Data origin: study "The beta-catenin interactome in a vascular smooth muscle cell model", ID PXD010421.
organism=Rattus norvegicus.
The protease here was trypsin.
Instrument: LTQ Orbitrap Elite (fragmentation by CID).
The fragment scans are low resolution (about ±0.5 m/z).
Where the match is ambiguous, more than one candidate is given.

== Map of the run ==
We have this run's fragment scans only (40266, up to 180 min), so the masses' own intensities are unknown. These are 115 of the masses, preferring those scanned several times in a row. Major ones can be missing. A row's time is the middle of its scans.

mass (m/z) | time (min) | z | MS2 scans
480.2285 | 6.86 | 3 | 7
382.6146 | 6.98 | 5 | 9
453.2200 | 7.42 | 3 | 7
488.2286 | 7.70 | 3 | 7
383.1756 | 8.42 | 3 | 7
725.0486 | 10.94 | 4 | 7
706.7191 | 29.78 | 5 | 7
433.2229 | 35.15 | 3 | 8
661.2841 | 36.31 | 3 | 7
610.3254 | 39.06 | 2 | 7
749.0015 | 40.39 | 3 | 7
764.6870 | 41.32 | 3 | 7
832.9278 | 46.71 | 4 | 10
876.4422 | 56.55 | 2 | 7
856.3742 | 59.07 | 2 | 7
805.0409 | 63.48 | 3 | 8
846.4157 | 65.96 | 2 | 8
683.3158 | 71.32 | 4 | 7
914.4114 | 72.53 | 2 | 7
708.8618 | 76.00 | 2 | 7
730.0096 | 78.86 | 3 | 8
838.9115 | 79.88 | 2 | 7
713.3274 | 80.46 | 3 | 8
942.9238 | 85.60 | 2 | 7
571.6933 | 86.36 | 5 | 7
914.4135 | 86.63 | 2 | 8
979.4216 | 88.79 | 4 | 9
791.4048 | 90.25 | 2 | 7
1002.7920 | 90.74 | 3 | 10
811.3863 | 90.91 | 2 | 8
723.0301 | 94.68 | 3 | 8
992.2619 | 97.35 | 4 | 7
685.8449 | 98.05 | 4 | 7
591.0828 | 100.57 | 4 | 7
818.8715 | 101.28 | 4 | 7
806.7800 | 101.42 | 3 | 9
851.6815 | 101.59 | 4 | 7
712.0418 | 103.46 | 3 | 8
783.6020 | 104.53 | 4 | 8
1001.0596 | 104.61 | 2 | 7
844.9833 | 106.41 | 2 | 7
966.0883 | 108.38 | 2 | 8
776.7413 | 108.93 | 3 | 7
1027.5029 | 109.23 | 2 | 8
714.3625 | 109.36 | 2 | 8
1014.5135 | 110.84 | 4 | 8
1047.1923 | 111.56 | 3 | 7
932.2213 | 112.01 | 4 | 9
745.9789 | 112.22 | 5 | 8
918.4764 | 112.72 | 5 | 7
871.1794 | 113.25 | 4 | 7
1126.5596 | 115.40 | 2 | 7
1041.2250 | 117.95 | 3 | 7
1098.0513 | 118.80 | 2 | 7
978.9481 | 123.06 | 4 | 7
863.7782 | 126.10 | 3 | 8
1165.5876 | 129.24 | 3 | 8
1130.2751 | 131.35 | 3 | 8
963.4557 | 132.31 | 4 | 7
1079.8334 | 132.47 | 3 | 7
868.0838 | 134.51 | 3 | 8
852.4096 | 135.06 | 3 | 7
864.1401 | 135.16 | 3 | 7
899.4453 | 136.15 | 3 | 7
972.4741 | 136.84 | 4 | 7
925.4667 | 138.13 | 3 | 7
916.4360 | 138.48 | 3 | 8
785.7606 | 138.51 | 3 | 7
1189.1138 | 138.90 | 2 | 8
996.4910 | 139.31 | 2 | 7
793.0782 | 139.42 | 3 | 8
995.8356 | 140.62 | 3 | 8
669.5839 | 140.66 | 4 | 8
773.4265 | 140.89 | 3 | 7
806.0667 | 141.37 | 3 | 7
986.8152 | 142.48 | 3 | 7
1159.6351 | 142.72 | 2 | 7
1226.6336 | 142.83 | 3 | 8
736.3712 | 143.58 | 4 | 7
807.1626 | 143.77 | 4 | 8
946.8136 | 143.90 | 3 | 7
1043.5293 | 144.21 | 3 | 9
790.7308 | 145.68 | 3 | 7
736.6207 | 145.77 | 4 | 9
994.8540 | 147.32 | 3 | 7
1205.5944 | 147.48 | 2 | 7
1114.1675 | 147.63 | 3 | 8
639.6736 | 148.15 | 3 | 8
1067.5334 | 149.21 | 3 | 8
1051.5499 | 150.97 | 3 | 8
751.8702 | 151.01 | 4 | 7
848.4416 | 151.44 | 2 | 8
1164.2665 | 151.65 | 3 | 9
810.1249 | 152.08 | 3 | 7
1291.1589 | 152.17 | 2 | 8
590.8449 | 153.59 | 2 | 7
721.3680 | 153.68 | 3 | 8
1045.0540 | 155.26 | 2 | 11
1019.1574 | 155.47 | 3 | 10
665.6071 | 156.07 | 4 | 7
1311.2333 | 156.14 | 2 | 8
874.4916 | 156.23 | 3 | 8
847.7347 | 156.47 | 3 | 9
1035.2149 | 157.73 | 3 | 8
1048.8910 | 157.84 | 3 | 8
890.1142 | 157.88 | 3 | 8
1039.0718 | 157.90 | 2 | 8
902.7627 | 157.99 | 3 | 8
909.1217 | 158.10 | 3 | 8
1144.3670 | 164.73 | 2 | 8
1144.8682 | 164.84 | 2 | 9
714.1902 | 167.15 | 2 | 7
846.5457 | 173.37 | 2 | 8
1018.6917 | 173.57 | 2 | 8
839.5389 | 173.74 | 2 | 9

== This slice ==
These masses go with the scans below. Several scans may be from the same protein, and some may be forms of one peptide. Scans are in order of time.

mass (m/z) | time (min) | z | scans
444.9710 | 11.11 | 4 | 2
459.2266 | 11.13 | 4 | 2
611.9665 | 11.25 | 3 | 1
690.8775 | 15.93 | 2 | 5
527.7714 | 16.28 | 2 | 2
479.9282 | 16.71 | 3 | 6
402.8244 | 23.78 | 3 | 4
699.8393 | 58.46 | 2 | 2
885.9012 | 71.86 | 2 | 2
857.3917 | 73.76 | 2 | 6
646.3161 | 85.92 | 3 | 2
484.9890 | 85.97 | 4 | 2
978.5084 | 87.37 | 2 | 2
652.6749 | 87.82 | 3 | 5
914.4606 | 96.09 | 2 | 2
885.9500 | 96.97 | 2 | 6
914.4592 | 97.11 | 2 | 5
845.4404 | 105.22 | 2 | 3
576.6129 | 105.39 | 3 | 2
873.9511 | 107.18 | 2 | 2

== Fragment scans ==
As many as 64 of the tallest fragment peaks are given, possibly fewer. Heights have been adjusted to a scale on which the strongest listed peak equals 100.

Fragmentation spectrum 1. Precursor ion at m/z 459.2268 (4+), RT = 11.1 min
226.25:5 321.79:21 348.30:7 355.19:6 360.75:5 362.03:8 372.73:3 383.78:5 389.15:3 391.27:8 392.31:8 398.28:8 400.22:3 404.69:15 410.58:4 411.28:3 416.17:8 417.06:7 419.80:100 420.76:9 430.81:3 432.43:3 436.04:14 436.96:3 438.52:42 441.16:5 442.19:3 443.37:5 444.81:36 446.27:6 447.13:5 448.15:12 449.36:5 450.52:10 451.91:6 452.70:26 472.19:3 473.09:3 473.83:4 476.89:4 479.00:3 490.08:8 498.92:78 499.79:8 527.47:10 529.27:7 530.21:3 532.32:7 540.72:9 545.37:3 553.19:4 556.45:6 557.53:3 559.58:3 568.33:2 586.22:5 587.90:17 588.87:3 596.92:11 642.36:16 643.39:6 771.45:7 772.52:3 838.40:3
Proposed peptide: (+57.02)-RGEEGHDPKEPEQLR
Assignment confidence: 60%
Alternatives: RGE(+57.02)EGHDPKEPEQLR 5%
The doubt is over which residue is modified.
Protein: Heterogeneous nuclear ribonucleoprotein A3 (Hnrnpa3, Q6URK4), if the peptide is right
Ions assigned (first sequence): 321.79 y5^2, 362.03 b6^2, 398.28 y3-H2O or b10^3, 400.22 b3, 416.17 y3, 419.80 b7^2, 436.04 y11^3, 450.52 y7^2, 498.92 y8^2, 529.27 b4, 530.21 b4 iso1, 545.37 y4, 556.45 y9^2, 586.22 b5, 587.90 b10-H2O^2, 596.92 b10^2, 642.36 y5, 643.39 y5 iso1, 771.45 y6, 772.52 y6 iso1, 838.40 b7

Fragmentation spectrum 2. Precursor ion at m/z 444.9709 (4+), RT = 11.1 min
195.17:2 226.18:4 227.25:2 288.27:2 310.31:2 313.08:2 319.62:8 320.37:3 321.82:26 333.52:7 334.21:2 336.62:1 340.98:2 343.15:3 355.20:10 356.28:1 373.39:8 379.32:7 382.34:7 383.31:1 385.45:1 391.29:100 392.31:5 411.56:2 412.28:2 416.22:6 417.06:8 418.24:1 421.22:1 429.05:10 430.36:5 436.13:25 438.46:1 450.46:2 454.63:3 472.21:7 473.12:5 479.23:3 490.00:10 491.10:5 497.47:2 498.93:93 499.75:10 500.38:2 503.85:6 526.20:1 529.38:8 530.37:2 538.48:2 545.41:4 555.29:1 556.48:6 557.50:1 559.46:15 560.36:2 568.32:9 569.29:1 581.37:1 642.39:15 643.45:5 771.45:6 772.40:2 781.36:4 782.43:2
Proposed peptide: RGEEGHDPKEPEQLR
Assignment confidence: 99%
Protein: Heterogeneous nuclear ribonucleoprotein A3 (Hnrnpa3, Q6URK4)
Ions assigned: 321.82 y5^2, 343.15 b3, 391.29 b7^2, 416.22 y3, 417.06 y10^3, 436.13 y11^3, 450.46 y7^2, 472.21 b4, 490.00 y8-H2O^2, 498.93 y8^2, 503.85 b9^2, 545.41 y4, 556.48 y9^2, 559.46 b10-H2O^2, 568.32 b10^2, 642.39 y5, 643.45 y5 iso1, 771.45 y6, 772.40 y6 iso1, 781.36 b7

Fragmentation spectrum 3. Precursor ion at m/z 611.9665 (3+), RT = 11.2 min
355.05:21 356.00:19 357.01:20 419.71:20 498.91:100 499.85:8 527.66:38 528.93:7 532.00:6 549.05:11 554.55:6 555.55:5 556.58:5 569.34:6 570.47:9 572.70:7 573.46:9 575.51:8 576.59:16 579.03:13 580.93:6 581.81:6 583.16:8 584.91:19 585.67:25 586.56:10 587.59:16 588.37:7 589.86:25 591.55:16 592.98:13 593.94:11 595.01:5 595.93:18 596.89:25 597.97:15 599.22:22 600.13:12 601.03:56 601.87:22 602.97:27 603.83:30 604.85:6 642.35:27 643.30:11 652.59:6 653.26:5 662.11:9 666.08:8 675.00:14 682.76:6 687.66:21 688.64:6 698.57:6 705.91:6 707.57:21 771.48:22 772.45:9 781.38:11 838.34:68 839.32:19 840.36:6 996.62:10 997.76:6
Proposed peptide: (+57.02)-RGEEGHDPKEPEQLR
Assignment confidence: 30%
Alternatives: RGEEGHD(+57.02)PKEPEQLR 10%; RGE(+57.02)EGHDPKEPEQLR 10%; RGEE(+57.02)GHDPKEPEQLR 10%
The doubt is over which residue is modified.
Protein: Heterogeneous nuclear ribonucleoprotein A3 (Hnrnpa3, Q6URK4), if the peptide is right
Ions assigned (first sequence): 419.71 b7^2, 498.91 y8^2, 556.58 y9^2, 596.89 b10^2, 642.35 y5, 643.30 y5 iso1, 653.26 y11^2, 771.48 y6, 772.45 y6 iso1, 838.34 b7, 839.32 b7 iso1, 996.62 y8, 997.76 y8 iso1

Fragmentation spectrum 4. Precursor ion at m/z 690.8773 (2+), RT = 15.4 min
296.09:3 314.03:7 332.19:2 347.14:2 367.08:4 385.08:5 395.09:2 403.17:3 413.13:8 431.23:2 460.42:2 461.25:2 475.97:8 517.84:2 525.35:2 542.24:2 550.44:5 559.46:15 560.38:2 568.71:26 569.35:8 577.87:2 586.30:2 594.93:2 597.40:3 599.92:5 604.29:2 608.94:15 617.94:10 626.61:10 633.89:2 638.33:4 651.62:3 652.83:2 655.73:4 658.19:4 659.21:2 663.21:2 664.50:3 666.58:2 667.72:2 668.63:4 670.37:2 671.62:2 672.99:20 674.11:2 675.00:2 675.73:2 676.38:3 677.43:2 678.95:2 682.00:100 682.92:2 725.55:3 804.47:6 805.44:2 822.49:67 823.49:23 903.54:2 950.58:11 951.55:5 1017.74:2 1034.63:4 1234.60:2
Proposed peptide: EDSVKPGAHLTVK
Assignment confidence: 99%
Protein: Heterogeneous nuclear ribonucleoprotein A3 (Hnrnpa3, Q6URK4)
Ions assigned: 332.19 b3, 413.13 b4-H2O, 431.23 b4, 460.42 y4, 475.97 y9^2, 542.24 b5-NH3, 559.46 b5, 560.38 b5 iso1, 568.71 b11^2 or y11^2, 597.40 y5, 608.94 b12-H2O^2, 626.61 y12^2, 638.33 b6-H2O, 668.63 y6, 682.00 prec-H2O^2, 725.55 y7, 804.47 y8-H2O, 805.44 y8-H2O iso1, 822.49 y8, 823.49 y8 iso1, 950.58 y9, 951.55 y9 iso1, 1034.63 b10

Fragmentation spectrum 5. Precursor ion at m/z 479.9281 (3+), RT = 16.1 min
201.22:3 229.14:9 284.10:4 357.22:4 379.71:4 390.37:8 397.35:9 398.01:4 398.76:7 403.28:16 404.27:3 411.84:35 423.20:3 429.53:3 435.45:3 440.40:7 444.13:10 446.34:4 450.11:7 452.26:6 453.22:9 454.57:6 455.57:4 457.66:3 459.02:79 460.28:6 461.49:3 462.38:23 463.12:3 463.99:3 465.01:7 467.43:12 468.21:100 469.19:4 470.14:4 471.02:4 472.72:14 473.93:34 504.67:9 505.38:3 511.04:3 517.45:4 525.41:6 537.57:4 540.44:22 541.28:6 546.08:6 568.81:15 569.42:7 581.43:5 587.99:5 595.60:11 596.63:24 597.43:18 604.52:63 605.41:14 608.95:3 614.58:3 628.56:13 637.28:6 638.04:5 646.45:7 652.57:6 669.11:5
Proposed peptide: (+57.02)-EDSVKPGAHLTVK
Assignment confidence: 35%
Alternatives: ED(+57.02)SVKPGAHLTVK 20%; E(+57.02)DSVKPGAHLTVK 15%
The doubt is over which residue is modified.
Protein: Heterogeneous nuclear ribonucleoprotein A3 (Hnrnpa3, Q6URK4), if the peptide is right
Ions assigned (first sequence): 229.14 y2-NH3, 411.84 y8^2, 473.93 prec-H2O^3, 568.81 y11^2, 596.63 b11^2

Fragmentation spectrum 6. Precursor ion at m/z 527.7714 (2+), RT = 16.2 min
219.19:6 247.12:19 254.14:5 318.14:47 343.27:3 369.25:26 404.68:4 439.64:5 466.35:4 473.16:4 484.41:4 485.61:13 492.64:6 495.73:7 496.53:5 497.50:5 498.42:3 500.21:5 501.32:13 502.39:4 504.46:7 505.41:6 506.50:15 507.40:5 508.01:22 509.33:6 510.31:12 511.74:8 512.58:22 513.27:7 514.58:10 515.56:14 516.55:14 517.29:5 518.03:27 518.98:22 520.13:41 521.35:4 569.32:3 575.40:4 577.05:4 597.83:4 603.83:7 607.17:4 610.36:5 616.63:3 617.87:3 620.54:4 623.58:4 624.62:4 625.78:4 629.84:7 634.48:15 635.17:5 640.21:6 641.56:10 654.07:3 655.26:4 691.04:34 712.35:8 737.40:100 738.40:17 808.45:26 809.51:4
Proposed peptide: M(+15.99)VAPPAEPAR
Assignment confidence: 99%
Protein: Ldb1 protein (Ldb1, B2RYF3)
Ions assigned: 219.19 a2, 247.12 b2, 318.14 b3, 343.27 y3, 369.25 y7^2, 712.35 b7, 737.40 y7, 738.40 y7 iso1, 808.45 y8

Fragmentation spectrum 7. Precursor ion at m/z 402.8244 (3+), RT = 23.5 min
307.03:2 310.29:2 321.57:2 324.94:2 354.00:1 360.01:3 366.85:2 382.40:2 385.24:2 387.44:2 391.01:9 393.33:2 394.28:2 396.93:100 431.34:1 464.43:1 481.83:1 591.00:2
Proposed peptide: EDTEEYNLR plus a calcium ion in place of two protons (+37.947 Da), site not determined
Assignment confidence: 35%
Protein: Heterogeneous nuclear ribonucleoprotein A3 (Hnrnpa3, Q6URK4), if the peptide is right
Ions assigned: 321.57 b5^2, 366.85 y5^2, 396.93 prec-H2O^3

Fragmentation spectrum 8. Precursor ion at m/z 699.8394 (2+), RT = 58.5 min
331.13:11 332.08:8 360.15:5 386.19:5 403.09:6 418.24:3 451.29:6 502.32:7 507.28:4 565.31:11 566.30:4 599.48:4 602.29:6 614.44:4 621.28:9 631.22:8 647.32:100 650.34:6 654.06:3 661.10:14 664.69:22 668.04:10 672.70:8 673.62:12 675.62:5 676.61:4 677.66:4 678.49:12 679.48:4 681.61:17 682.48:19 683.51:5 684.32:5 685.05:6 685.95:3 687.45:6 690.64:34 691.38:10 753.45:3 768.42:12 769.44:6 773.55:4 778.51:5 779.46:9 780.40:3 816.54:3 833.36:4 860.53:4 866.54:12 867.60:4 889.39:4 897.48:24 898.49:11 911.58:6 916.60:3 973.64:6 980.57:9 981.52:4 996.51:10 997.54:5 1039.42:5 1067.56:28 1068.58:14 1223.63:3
Proposed peptide: C(+57.02)GLSN(+0.98)STLNYLR
Assignment confidence: 50%
Alternatives: C(+57.02)GLSNSTLN(+0.98)YLR 20%; C(+57.02)GLSNSTLNYLR selected as M+1 15%
Protein: Ldb1 protein (Ldb1, B2RYF3)
Ions assigned (first sequence): 331.13 b3, 418.24 b4, 451.29 y3, 565.31 y4, 566.30 y4 iso1, 602.29 b6-H2O, 678.49 y5, 679.48 y5 iso1, 690.64 prec-H2O^2, 779.46 y6, 780.40 y6 iso1, 866.54 y7, 867.60 y7 iso1, 1068.58 y9

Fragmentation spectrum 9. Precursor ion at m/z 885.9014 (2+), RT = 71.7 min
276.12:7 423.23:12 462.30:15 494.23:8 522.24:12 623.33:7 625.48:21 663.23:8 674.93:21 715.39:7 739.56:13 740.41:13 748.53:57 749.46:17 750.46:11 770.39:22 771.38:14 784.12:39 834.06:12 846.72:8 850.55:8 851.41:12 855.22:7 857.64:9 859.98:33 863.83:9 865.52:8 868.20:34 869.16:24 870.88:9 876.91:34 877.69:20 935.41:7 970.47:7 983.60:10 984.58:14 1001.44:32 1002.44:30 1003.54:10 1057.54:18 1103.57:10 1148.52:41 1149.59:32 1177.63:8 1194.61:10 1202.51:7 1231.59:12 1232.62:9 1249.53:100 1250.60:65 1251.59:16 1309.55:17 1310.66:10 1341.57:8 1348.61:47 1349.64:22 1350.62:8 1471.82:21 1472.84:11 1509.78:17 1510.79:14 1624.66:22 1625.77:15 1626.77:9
Proposed peptide: GFAFVTFDDH(+57.02)DTVDK
Assignment confidence: 65%
Alternatives: GFAFVTFDD(+57.02)HDTVDK 5%
The doubt is over which residue is modified.
Protein: Heterogeneous nuclear ribonucleoprotein A3 (Hnrnpa3, Q6URK4), if the peptide is right
Ions assigned (first sequence): 276.12 b3, 423.23 b4, 462.30 y4, 494.23 a5, 522.24 b5, 623.33 b6, 625.48 y10^2, 674.93 y11^2, 748.53 y12^2, 770.39 b7, 771.38 y6, 784.12 y13^2, 857.64 y14^2, 876.91 prec-H2O^2, 1001.44 y8, 1148.52 y9, 1149.59 y9 iso1, 1194.61 b10, 1231.59 y10-H2O, 1232.62 y10-H2O iso1, 1249.53 y10, 1250.60 y10 iso1, 1309.55 b11, 1310.66 b11 iso1, 1348.61 y11, 1349.64 y11 iso1, 1509.78 b13, 1510.79 b13 iso1, 1624.66 b14, 1625.77 b14 iso1

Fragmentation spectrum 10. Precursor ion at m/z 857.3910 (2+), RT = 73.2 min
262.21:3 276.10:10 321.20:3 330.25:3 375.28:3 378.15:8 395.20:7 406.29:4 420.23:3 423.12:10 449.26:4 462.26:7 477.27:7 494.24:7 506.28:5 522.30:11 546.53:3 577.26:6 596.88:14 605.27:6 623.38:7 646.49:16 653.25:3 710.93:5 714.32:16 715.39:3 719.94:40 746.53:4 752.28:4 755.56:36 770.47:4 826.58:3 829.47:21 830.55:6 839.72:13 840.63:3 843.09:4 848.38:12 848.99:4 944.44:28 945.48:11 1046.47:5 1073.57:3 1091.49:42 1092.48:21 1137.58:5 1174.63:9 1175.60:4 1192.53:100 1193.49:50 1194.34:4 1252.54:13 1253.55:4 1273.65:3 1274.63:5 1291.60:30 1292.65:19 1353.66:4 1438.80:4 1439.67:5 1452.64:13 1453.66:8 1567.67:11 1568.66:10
Proposed peptide: GFAFVTFDDHDTVDK
Assignment confidence: 99%
Protein: Heterogeneous nuclear ribonucleoprotein A3 (Hnrnpa3, Q6URK4)
Ions assigned: 262.21 y2, 276.10 b3, 395.20 a4, 423.12 b4, 462.26 y4, 494.24 a5, 522.30 b5, 577.26 y5, 596.88 y10^2, 605.27 b6-H2O, 623.38 b6, 646.49 y11^2, 714.32 y6, 715.39 y6 iso1, 719.94 y12^2, 755.56 y13^2, 770.47 b7, 829.47 y7, 830.55 y7 iso1, 848.38 prec-H2O^2, 944.44 y8, 945.48 y8 iso1, 1073.57 y9-H2O, 1091.49 y9, 1092.48 y9 iso1, 1137.58 b10, 1192.53 y10, 1193.49 y10 iso1, 1252.54 b11, 1253.55 b11 iso1, 1273.65 y11-H2O, 1274.63 y11-NH3, 1291.60 y11, 1292.65 y11 iso1, 1353.66 b12, 1438.80 y12, 1452.64 b13, 1453.66 b13 iso1, 1567.67 b14, 1568.66 b14 iso1

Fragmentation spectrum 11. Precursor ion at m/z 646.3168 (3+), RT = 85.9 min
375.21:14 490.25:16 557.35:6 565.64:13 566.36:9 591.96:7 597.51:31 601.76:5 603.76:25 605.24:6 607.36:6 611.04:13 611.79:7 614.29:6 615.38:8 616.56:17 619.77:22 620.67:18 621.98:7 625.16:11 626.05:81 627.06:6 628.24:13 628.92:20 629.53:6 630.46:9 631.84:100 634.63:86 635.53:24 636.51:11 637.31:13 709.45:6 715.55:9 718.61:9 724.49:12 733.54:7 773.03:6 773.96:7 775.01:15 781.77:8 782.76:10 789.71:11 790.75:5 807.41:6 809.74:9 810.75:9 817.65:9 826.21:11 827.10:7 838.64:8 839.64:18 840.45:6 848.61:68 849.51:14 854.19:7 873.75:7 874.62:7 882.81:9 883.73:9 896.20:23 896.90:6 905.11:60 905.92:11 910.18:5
Proposed peptide: none found

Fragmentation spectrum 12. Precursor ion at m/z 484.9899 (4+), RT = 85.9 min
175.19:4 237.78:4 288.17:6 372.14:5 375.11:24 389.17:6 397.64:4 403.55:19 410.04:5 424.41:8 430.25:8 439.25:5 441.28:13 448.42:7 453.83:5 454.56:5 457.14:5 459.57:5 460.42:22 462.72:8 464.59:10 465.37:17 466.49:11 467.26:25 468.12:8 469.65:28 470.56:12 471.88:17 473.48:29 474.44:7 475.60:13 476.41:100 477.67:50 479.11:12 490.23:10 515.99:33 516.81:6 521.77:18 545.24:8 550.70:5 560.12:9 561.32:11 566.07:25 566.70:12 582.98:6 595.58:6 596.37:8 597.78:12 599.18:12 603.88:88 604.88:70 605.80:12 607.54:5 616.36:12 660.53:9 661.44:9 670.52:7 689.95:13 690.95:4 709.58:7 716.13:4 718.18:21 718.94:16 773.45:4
Proposed peptide: KLFIGGLSFETTDDSLR, carrying a potassium ion in place of a proton (+37.956 Da) at an undetermined site
Assignment confidence: 90%
Protein: Heterogeneous nuclear ribonucleoprotein A3 (Hnrnpa3, Q6URK4)
Ions assigned: 175.19 y1, 288.17 y2, 372.14 b3-NH3, 375.11 y3, 389.17 b3, 490.23 y4, 561.32 y9^2, 566.07 b10^2, 599.18 b6-NH3, 616.36 b6 or b11^2, 661.44 y11^2, 689.95 y12^2, 718.18 y13^2

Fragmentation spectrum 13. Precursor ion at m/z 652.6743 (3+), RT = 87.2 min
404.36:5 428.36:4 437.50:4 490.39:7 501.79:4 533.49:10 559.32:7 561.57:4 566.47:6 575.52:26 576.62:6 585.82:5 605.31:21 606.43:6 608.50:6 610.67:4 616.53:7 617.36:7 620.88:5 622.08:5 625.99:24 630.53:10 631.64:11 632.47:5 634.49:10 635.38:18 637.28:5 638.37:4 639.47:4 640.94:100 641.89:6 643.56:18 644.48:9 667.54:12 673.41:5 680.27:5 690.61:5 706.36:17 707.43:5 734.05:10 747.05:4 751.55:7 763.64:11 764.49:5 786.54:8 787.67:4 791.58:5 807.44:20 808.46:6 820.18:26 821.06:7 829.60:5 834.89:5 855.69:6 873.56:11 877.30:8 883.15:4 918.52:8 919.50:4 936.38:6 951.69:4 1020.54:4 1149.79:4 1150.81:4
Proposed peptide: (+57.02)-KLFIGGLSFETTDDSLR
Assignment confidence: 55%
Protein: Heterogeneous nuclear ribonucleoprotein A3 (Hnrnpa3, Q6URK4), if the peptide is right
Ions assigned: 437.50 b8^2, 490.39 y4, 533.49 y9-H2O^2, 559.32 b4, 575.52 b10^2, 585.82 y10^2, 605.31 y5, 606.43 y5 iso1, 616.53 b5, 625.99 b11^2, 667.54 b12-H2O^2, 673.41 b6, 706.36 y6, 707.43 y6 iso1, 734.05 b13^2, 786.54 b7, 787.67 b7 iso1, 791.58 b14^2, 807.44 y7, 808.46 y7 iso1, 829.60 y15^2, 873.56 b8, 936.38 y8, 1020.54 b9, 1149.79 b10

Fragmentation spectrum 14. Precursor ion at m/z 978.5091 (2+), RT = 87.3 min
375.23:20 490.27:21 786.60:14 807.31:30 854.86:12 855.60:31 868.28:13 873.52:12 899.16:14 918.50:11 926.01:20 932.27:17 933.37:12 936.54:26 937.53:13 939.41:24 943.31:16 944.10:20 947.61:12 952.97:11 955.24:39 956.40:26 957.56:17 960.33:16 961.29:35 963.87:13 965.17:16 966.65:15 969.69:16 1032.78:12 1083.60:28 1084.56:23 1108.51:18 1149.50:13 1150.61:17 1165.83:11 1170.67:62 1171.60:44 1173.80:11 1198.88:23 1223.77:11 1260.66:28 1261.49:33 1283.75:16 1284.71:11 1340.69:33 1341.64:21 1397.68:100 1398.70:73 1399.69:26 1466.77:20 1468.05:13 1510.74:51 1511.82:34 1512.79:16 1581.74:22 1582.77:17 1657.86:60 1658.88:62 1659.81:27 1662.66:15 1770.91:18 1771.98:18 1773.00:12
Proposed peptide: (+57.02)-KLFIGGLSFETTDDSLR
Assignment confidence: 85%
Protein: Heterogeneous nuclear ribonucleoprotein A3 (Hnrnpa3, Q6URK4)
Ions assigned: 375.23 y3, 490.27 y4, 786.60 b7, 807.31 y7, 855.60 b8-H2O, 873.52 b8, 918.50 y8-H2O, 936.54 y8, 937.53 y8 iso1, 969.69 prec-H2O^2, 1083.60 y9, 1084.56 y9 iso1, 1149.50 b10, 1170.67 y10, 1171.60 y10 iso1, 1283.75 y11, 1284.71 y11 iso1, 1340.69 y12, 1341.64 y12 iso1, 1397.68 y13, 1398.70 y13 iso1, 1466.77 b13, 1510.74 y14, 1511.82 y14 iso1, 1581.74 b14, 1582.77 b14 iso1, 1657.86 y15, 1658.88 y15 iso1, 1770.91 y16, 1771.98 y16 iso1

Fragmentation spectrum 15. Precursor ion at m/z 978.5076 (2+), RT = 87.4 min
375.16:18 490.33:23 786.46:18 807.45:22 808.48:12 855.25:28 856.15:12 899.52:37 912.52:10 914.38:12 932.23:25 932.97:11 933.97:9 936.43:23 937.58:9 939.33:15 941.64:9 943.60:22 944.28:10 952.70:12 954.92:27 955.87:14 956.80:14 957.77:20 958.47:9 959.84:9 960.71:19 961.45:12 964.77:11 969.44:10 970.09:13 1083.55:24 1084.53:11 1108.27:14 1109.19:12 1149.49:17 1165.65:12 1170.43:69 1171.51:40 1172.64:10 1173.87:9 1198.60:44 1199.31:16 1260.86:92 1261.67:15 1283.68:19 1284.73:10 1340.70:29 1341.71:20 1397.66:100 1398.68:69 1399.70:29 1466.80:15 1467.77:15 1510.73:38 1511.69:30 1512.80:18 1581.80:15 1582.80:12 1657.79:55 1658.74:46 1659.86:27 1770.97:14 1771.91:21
The same precursor as scan 14 and at about the same time. Recurring here: that scan's y9, y10, y11, y12, y13, y14, y15 and y16.
Proposed peptide: (+57.02)-KLFIGGLSFETTDDSLR
Assignment confidence: 70%
Protein: Heterogeneous nuclear ribonucleoprotein A3 (Hnrnpa3, Q6URK4), if the peptide is right
Ions assigned: 375.16 y3, 490.33 y4, 786.46 b7, 807.45 y7, 808.48 y7 iso1, 936.43 y8, 937.58 y8 iso1, 969.44 prec-H2O^2, 1083.55 y9, 1084.53 y9 iso1, 1149.49 b10, 1170.43 y10, 1171.51 y10 iso1, 1283.68 y11, 1284.73 y11 iso1, 1340.70 y12, 1341.71 y12 iso1, 1397.66 y13, 1398.68 y13 iso1, 1466.80 b13, 1467.77 b13 iso1, 1510.73 y14, 1511.69 y14 iso1, 1581.80 b14, 1582.80 b14 iso1, 1657.79 y15, 1658.74 y15 iso1, 1770.97 y16

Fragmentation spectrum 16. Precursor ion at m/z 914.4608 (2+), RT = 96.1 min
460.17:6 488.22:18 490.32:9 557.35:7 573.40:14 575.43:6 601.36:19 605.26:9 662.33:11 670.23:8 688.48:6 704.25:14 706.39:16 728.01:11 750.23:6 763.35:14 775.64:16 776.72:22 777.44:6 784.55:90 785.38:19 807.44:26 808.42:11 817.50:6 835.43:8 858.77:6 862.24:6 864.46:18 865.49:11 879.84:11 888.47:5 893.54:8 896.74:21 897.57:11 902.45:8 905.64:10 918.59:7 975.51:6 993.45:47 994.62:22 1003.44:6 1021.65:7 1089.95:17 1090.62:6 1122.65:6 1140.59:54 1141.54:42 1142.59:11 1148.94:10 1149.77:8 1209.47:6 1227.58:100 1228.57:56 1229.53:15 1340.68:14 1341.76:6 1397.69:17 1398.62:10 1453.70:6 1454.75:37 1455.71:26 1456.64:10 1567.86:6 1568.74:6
Compared with scan 14, this peptide measures about 128.10 Da lighter. The peaks in common include scan 14's y4 and y7. Moved by the same mass: that scan's b10 to 1021.65 (b9 here), b14 to 1453.70 (b13 here).
Proposed peptide: LFIGGLSFE(+57.02)TTDDSLR
Assignment confidence: 70%
Protein: Heterogeneous nuclear ribonucleoprotein A3 (Hnrnpa3, Q6URK4), if the peptide is right
Ions assigned: 488.22 b5 or y8-H2O^2, 490.32 y4, 573.40 a6, 601.36 b6, 605.26 y5, 688.48 b7, 706.39 y6, 728.01 y13^2, 784.55 y14^2, 807.44 y7, 808.42 y7 iso1, 817.50 b8-H2O, 835.43 b8, 905.64 prec-H2O^2, 975.51 y8-H2O, 993.45 y8, 994.62 y8 iso1, 1003.44 b9-H2O, 1021.65 b9, 1122.65 b10, 1140.59 y9, 1141.54 y9 iso1, 1209.47 y10-H2O, 1227.58 y10, 1228.57 y10 iso1, 1340.68 y11, 1341.76 y11 iso1, 1397.69 y12, 1398.62 y12 iso1, 1453.70 b13, 1454.75 y13, 1455.71 y13 iso1, 1567.86 y14, 1568.74 y14 iso1

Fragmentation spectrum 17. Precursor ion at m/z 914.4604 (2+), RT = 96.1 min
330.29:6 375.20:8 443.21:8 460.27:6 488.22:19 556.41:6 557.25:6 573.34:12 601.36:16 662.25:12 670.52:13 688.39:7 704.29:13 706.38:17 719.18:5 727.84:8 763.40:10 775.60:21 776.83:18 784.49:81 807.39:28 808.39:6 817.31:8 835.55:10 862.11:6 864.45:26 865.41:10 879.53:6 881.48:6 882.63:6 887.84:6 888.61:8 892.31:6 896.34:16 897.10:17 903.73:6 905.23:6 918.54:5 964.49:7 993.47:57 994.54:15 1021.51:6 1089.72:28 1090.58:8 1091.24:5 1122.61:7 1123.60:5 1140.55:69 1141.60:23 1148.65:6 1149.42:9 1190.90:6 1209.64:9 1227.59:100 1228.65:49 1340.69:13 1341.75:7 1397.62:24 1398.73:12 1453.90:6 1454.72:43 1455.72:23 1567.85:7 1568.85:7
Proposed peptide: LFIGGLSFETTD(+57.02)DSLR
Assignment confidence: 35%
Alternatives: LFIGGLSFETTDD(+57.02)SLR 35%; LFIGGLSFE(+57.02)TTDDSLR 5%
The doubt is over which residue is modified.
Protein: Heterogeneous nuclear ribonucleoprotein A3 (Hnrnpa3, Q6URK4), if the peptide is right
Ions assigned (first sequence): 375.20 y3, 460.27 a5, 488.22 b5, 573.34 a6, 601.36 b6, 662.25 y5, 688.39 b7, 727.84 y13^2, 763.40 y6, 775.60 y14-H2O^2, 784.49 y14^2, 835.55 b8, 864.45 y7, 865.41 y7 iso1, 964.49 b9, 993.47 y8, 994.54 y8 iso1, 1122.61 y9-H2O, 1140.55 y9, 1141.60 y9 iso1, 1148.65 b11-H2O, 1209.64 y10-H2O, 1227.59 y10, 1228.65 y10 iso1, 1340.69 y11, 1341.75 y11 iso1, 1397.62 y12, 1398.73 y12 iso1, 1453.90 b13, 1454.72 y13, 1455.72 y13 iso1, 1567.85 y14, 1568.85 y14 iso1

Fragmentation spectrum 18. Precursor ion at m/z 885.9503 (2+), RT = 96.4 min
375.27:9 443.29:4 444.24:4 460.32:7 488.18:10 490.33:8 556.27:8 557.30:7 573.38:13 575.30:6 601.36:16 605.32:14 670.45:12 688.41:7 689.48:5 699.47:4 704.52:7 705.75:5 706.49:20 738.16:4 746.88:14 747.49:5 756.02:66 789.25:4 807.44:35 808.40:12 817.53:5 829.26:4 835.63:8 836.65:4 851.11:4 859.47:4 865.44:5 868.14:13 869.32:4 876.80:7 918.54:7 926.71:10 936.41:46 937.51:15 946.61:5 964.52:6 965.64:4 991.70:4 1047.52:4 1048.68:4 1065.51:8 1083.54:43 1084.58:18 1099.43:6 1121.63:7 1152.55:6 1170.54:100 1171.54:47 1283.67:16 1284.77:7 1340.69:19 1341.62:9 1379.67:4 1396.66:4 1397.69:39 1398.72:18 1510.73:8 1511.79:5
Relative to scan 14, this peptide measures about 185.12 Da lighter. Recurring here: scan 14's y7, y8, y9, y10, y11, y12, y13 and y14. Shifted by that mass: scan 14's b7 to 601.36 (b6 here), b10 to 964.52 (b9 here), b14 to 1396.66 (b13 here).
Proposed peptide: LFIGGLSFETTDDSLR
Assignment confidence: 99%
Protein: Heterogeneous nuclear ribonucleoprotein A3 (Hnrnpa3, Q6URK4)
Ions assigned: 375.27 y3, 460.32 a5, 488.18 b5, 490.33 y4, 573.38 a6, 601.36 b6, 605.32 y5, 670.45 b7-H2O, 699.47 y13^2, 706.49 y6, 746.88 y14-H2O^2, 756.02 y14^2, 807.44 y7, 808.40 y7 iso1, 817.53 b8-H2O, 835.63 b8, 836.65 b8 iso1, 918.54 y8-H2O, 936.41 y8, 937.51 y8 iso1, 946.61 b9-H2O, 964.52 b9, 965.64 b9 iso1, 1047.52 b10-H2O, 1083.54 y9, 1084.58 y9 iso1, 1152.55 y10-H2O, 1170.54 y10, 1171.54 y10 iso1, 1283.67 y11, 1284.77 y11 iso1, 1340.69 y12, 1341.62 y12 iso1, 1396.66 b13, 1397.69 y13, 1398.72 y13 iso1, 1510.73 y14, 1511.79 y14 iso1

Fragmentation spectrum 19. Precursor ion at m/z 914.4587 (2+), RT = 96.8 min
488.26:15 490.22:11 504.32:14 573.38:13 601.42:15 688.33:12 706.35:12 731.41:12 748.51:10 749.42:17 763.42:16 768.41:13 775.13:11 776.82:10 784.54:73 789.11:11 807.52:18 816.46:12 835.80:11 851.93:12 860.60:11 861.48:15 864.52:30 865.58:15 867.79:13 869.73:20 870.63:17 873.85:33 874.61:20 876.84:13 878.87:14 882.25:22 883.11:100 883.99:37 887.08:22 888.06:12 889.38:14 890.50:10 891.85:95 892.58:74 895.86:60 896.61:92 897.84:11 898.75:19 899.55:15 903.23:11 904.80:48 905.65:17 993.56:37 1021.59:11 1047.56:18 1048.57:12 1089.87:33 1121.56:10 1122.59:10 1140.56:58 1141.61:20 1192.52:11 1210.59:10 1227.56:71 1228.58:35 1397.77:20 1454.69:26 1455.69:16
Proposed peptide: no reliable match

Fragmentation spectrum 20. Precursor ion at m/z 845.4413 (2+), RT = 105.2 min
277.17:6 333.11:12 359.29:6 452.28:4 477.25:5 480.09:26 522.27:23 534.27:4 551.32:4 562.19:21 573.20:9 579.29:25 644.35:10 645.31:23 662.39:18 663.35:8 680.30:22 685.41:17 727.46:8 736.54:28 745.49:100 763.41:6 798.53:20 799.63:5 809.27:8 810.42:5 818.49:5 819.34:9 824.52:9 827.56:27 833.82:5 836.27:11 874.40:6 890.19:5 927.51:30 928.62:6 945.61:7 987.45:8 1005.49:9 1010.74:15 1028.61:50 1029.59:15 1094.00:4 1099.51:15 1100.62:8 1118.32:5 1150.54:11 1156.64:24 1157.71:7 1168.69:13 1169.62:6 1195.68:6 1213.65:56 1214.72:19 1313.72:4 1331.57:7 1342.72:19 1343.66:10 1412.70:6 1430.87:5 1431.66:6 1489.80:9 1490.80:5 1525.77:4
Proposed peptide: SIFEGGATELYYVLK
Assignment confidence: 99%
Protein: Ldb1 protein (Ldb1, B2RYF3)
Ions assigned: 359.29 y3, 477.25 b4, 522.27 y4, 534.27 b5, 573.20 b6-H2O, 579.29 y10^2, 644.35 b7-H2O, 662.39 b7, 663.35 b7 iso1, 685.41 y5, 736.54 y13-H2O^2, 745.49 y13^2, 763.41 b8, 798.53 y6, 799.63 y6 iso1, 836.27 prec-H2O^2, 874.40 b9-H2O, 927.51 y7, 928.62 y7 iso1, 987.45 b10-H2O, 1005.49 b10, 1028.61 y8, 1029.59 y8 iso1, 1099.51 y9, 1100.62 y9 iso1, 1150.54 b11-H2O, 1156.64 y10, 1157.71 y10 iso1, 1168.69 b11, 1169.62 b11 iso1, 1195.68 y11-H2O, 1213.65 y11, 1214.72 y11 iso1, 1313.72 b12-H2O, 1331.57 b12, 1342.72 y12, 1343.66 y12 iso1, 1412.70 b13-H2O, 1430.87 b13, 1489.80 y13, 1490.80 y13 iso1, 1525.77 b14-H2O

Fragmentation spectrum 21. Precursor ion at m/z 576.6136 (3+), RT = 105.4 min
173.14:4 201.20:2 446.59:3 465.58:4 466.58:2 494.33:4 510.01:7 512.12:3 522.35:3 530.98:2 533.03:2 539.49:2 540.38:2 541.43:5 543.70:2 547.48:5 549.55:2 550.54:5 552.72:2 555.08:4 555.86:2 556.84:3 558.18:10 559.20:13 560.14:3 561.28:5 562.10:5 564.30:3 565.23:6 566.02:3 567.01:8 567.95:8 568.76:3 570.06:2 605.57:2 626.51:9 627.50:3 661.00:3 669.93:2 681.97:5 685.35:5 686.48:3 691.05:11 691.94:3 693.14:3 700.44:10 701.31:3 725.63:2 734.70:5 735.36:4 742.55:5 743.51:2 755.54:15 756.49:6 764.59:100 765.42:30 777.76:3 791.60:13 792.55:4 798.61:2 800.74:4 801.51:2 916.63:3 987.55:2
Against scan 20, this peptide measures about 37.95 Da heavier. Shared peaks include scan 20's y6. Moved by the same mass, divided by the ion's charge: scan 20's b7 to 700.44, y13^2 to 764.59.
Proposed peptide: SIFEGGATELYYVLK + a potassium ion in place of a proton (+37.956 Da) (site open)
Assignment confidence: 90%
Protein: Ldb1 protein (Ldb1, B2RYF3)
Ions assigned: 173.14 a2, 201.20 b2, 691.05 y12^2, 700.44 b7, 701.31 b7 iso1, 755.54 y13-H2O^2, 764.59 y13^2, 791.60 b14^2, 798.61 y6

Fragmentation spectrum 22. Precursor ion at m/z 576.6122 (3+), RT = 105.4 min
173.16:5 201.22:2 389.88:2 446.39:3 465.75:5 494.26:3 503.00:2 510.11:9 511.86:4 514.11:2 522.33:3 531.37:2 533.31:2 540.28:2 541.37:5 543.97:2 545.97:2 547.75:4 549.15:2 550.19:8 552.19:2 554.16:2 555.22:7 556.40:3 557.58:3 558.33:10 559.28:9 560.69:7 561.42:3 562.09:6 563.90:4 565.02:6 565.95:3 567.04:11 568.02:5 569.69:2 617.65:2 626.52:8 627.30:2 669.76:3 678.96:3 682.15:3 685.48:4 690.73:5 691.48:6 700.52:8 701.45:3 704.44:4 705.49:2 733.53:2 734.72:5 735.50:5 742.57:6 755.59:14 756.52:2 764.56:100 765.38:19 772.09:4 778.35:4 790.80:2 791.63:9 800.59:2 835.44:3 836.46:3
Proposed peptide: SIFEGGATELYYVLK + a calcium ion in place of two protons (+37.947 Da) (site open)
Assignment confidence: 40%
Protein: Ldb1 protein (Ldb1, B2RYF3), if the peptide is right
Ions assigned: 173.16 a2, 554.16 b5-H2O, 755.59 y13-H2O^2, 764.56 y13^2, 791.63 b14^2

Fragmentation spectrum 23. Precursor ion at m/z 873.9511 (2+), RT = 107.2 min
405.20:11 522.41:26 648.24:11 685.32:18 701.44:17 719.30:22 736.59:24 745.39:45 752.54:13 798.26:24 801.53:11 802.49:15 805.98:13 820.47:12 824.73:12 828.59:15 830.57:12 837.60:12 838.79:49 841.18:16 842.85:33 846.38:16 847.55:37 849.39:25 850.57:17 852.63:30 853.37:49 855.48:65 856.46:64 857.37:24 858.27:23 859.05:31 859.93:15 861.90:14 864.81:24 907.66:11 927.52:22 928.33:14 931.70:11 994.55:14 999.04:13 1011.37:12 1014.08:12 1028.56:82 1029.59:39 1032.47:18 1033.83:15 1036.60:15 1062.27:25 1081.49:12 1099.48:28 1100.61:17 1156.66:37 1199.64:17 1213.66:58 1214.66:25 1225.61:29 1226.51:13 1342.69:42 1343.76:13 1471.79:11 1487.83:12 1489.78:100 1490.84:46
Proposed peptide: (+57.02)-SIFEGGATELYYVLK
Assignment confidence: 30%
Protein: Ldb1 protein (Ldb1, B2RYF3), if the peptide is right
Ions assigned: 405.20 b3, 522.41 y4, 648.24 b6, 685.32 y5, 719.30 b7, 745.39 y13^2, 820.47 b8, 864.81 prec-H2O^2, 927.52 y7, 928.33 y7 iso1, 1028.56 y8, 1029.59 y8 iso1, 1099.48 y9, 1100.61 y9 iso1, 1156.66 y10, 1213.66 y11, 1214.66 y11 iso1, 1225.61 b11, 1226.51 b11 iso1, 1342.69 y12, 1343.76 y12 iso1, 1471.79 y13-H2O, 1487.83 b13, 1489.78 y13, 1490.84 y13 iso1

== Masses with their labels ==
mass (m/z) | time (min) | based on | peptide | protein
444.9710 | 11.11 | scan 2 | RGEEGHDPKEPEQLR | Hnrnpa3
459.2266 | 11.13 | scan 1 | (+57.02)-RGEEGHDPKEPEQLR (uncertain) | Hnrnpa3, if the peptide is right
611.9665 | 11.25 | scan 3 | (+57.02)-RGEEGHDPKEPEQLR (only a guess) | Hnrnpa3, if the peptide is right
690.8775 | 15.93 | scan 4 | EDSVKPGAHLTVK | Hnrnpa3
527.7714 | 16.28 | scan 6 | M(+15.99)VAPPAEPAR | Ldb1
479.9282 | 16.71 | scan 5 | (+57.02)-EDSVKPGAHLTVK (only a guess) | Hnrnpa3, if the peptide is right
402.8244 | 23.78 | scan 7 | EDTEEYNLR + a calcium ion in place of two protons (+37.947 Da) (site open) (only a guess) | Hnrnpa3, if the peptide is right
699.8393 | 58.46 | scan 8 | C(+57.02)GLSN(+0.98)STLNYLR (modification uncertain) | Ldb1
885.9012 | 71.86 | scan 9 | GFAFVTFDDH(+57.02)DTVDK (uncertain) | Hnrnpa3, if the peptide is right
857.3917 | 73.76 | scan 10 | GFAFVTFDDHDTVDK | Hnrnpa3
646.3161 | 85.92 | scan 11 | no label | -
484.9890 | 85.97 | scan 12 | KLFIGGLSFETTDDSLR with a potassium ion in place of a proton (+37.956 Da) (unlocalised) | Hnrnpa3
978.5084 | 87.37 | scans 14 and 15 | (+57.02)-KLFIGGLSFETTDDSLR | Hnrnpa3
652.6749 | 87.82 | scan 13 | (+57.02)-KLFIGGLSFETTDDSLR (uncertain) | Hnrnpa3, if the peptide is right
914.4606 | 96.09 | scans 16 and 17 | LFIGGLSFE(+57.02)TTDDSLR (uncertain) | Hnrnpa3, if the peptide is right
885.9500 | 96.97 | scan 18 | LFIGGLSFETTDDSLR | Hnrnpa3
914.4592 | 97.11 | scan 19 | no label | -
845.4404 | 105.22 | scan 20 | SIFEGGATELYYVLK | Ldb1
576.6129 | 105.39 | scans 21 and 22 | SIFEGGATELYYVLK with a potassium ion in place of a proton (+37.956 Da); the site is not settled | Ldb1
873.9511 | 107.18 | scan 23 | (+57.02)-SIFEGGATELYYVLK (only a guess) | Ldb1, if the peptide is right

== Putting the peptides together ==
- Scans 2, 4, 10, 12, 14 and 18: 5 peptides of Heterogeneous nuclear ribonucleoprotein A3 (Hnrnpa3, Q6URK4). These scans cover residues 21-52, 114-126 and 168-182 of its 379 residues. Scans 1, 3, 5, 7, 9, 13, 15, 16 and 17 may belong here too.
- Scans 6, 8, 20 and 21: 3 peptides of Ldb1 protein (Ldb1, B2RYF3). These scans cover residues 188-202, 291-302 and 339-348 of its 467 residues. Scans 22 and 23 may belong here too.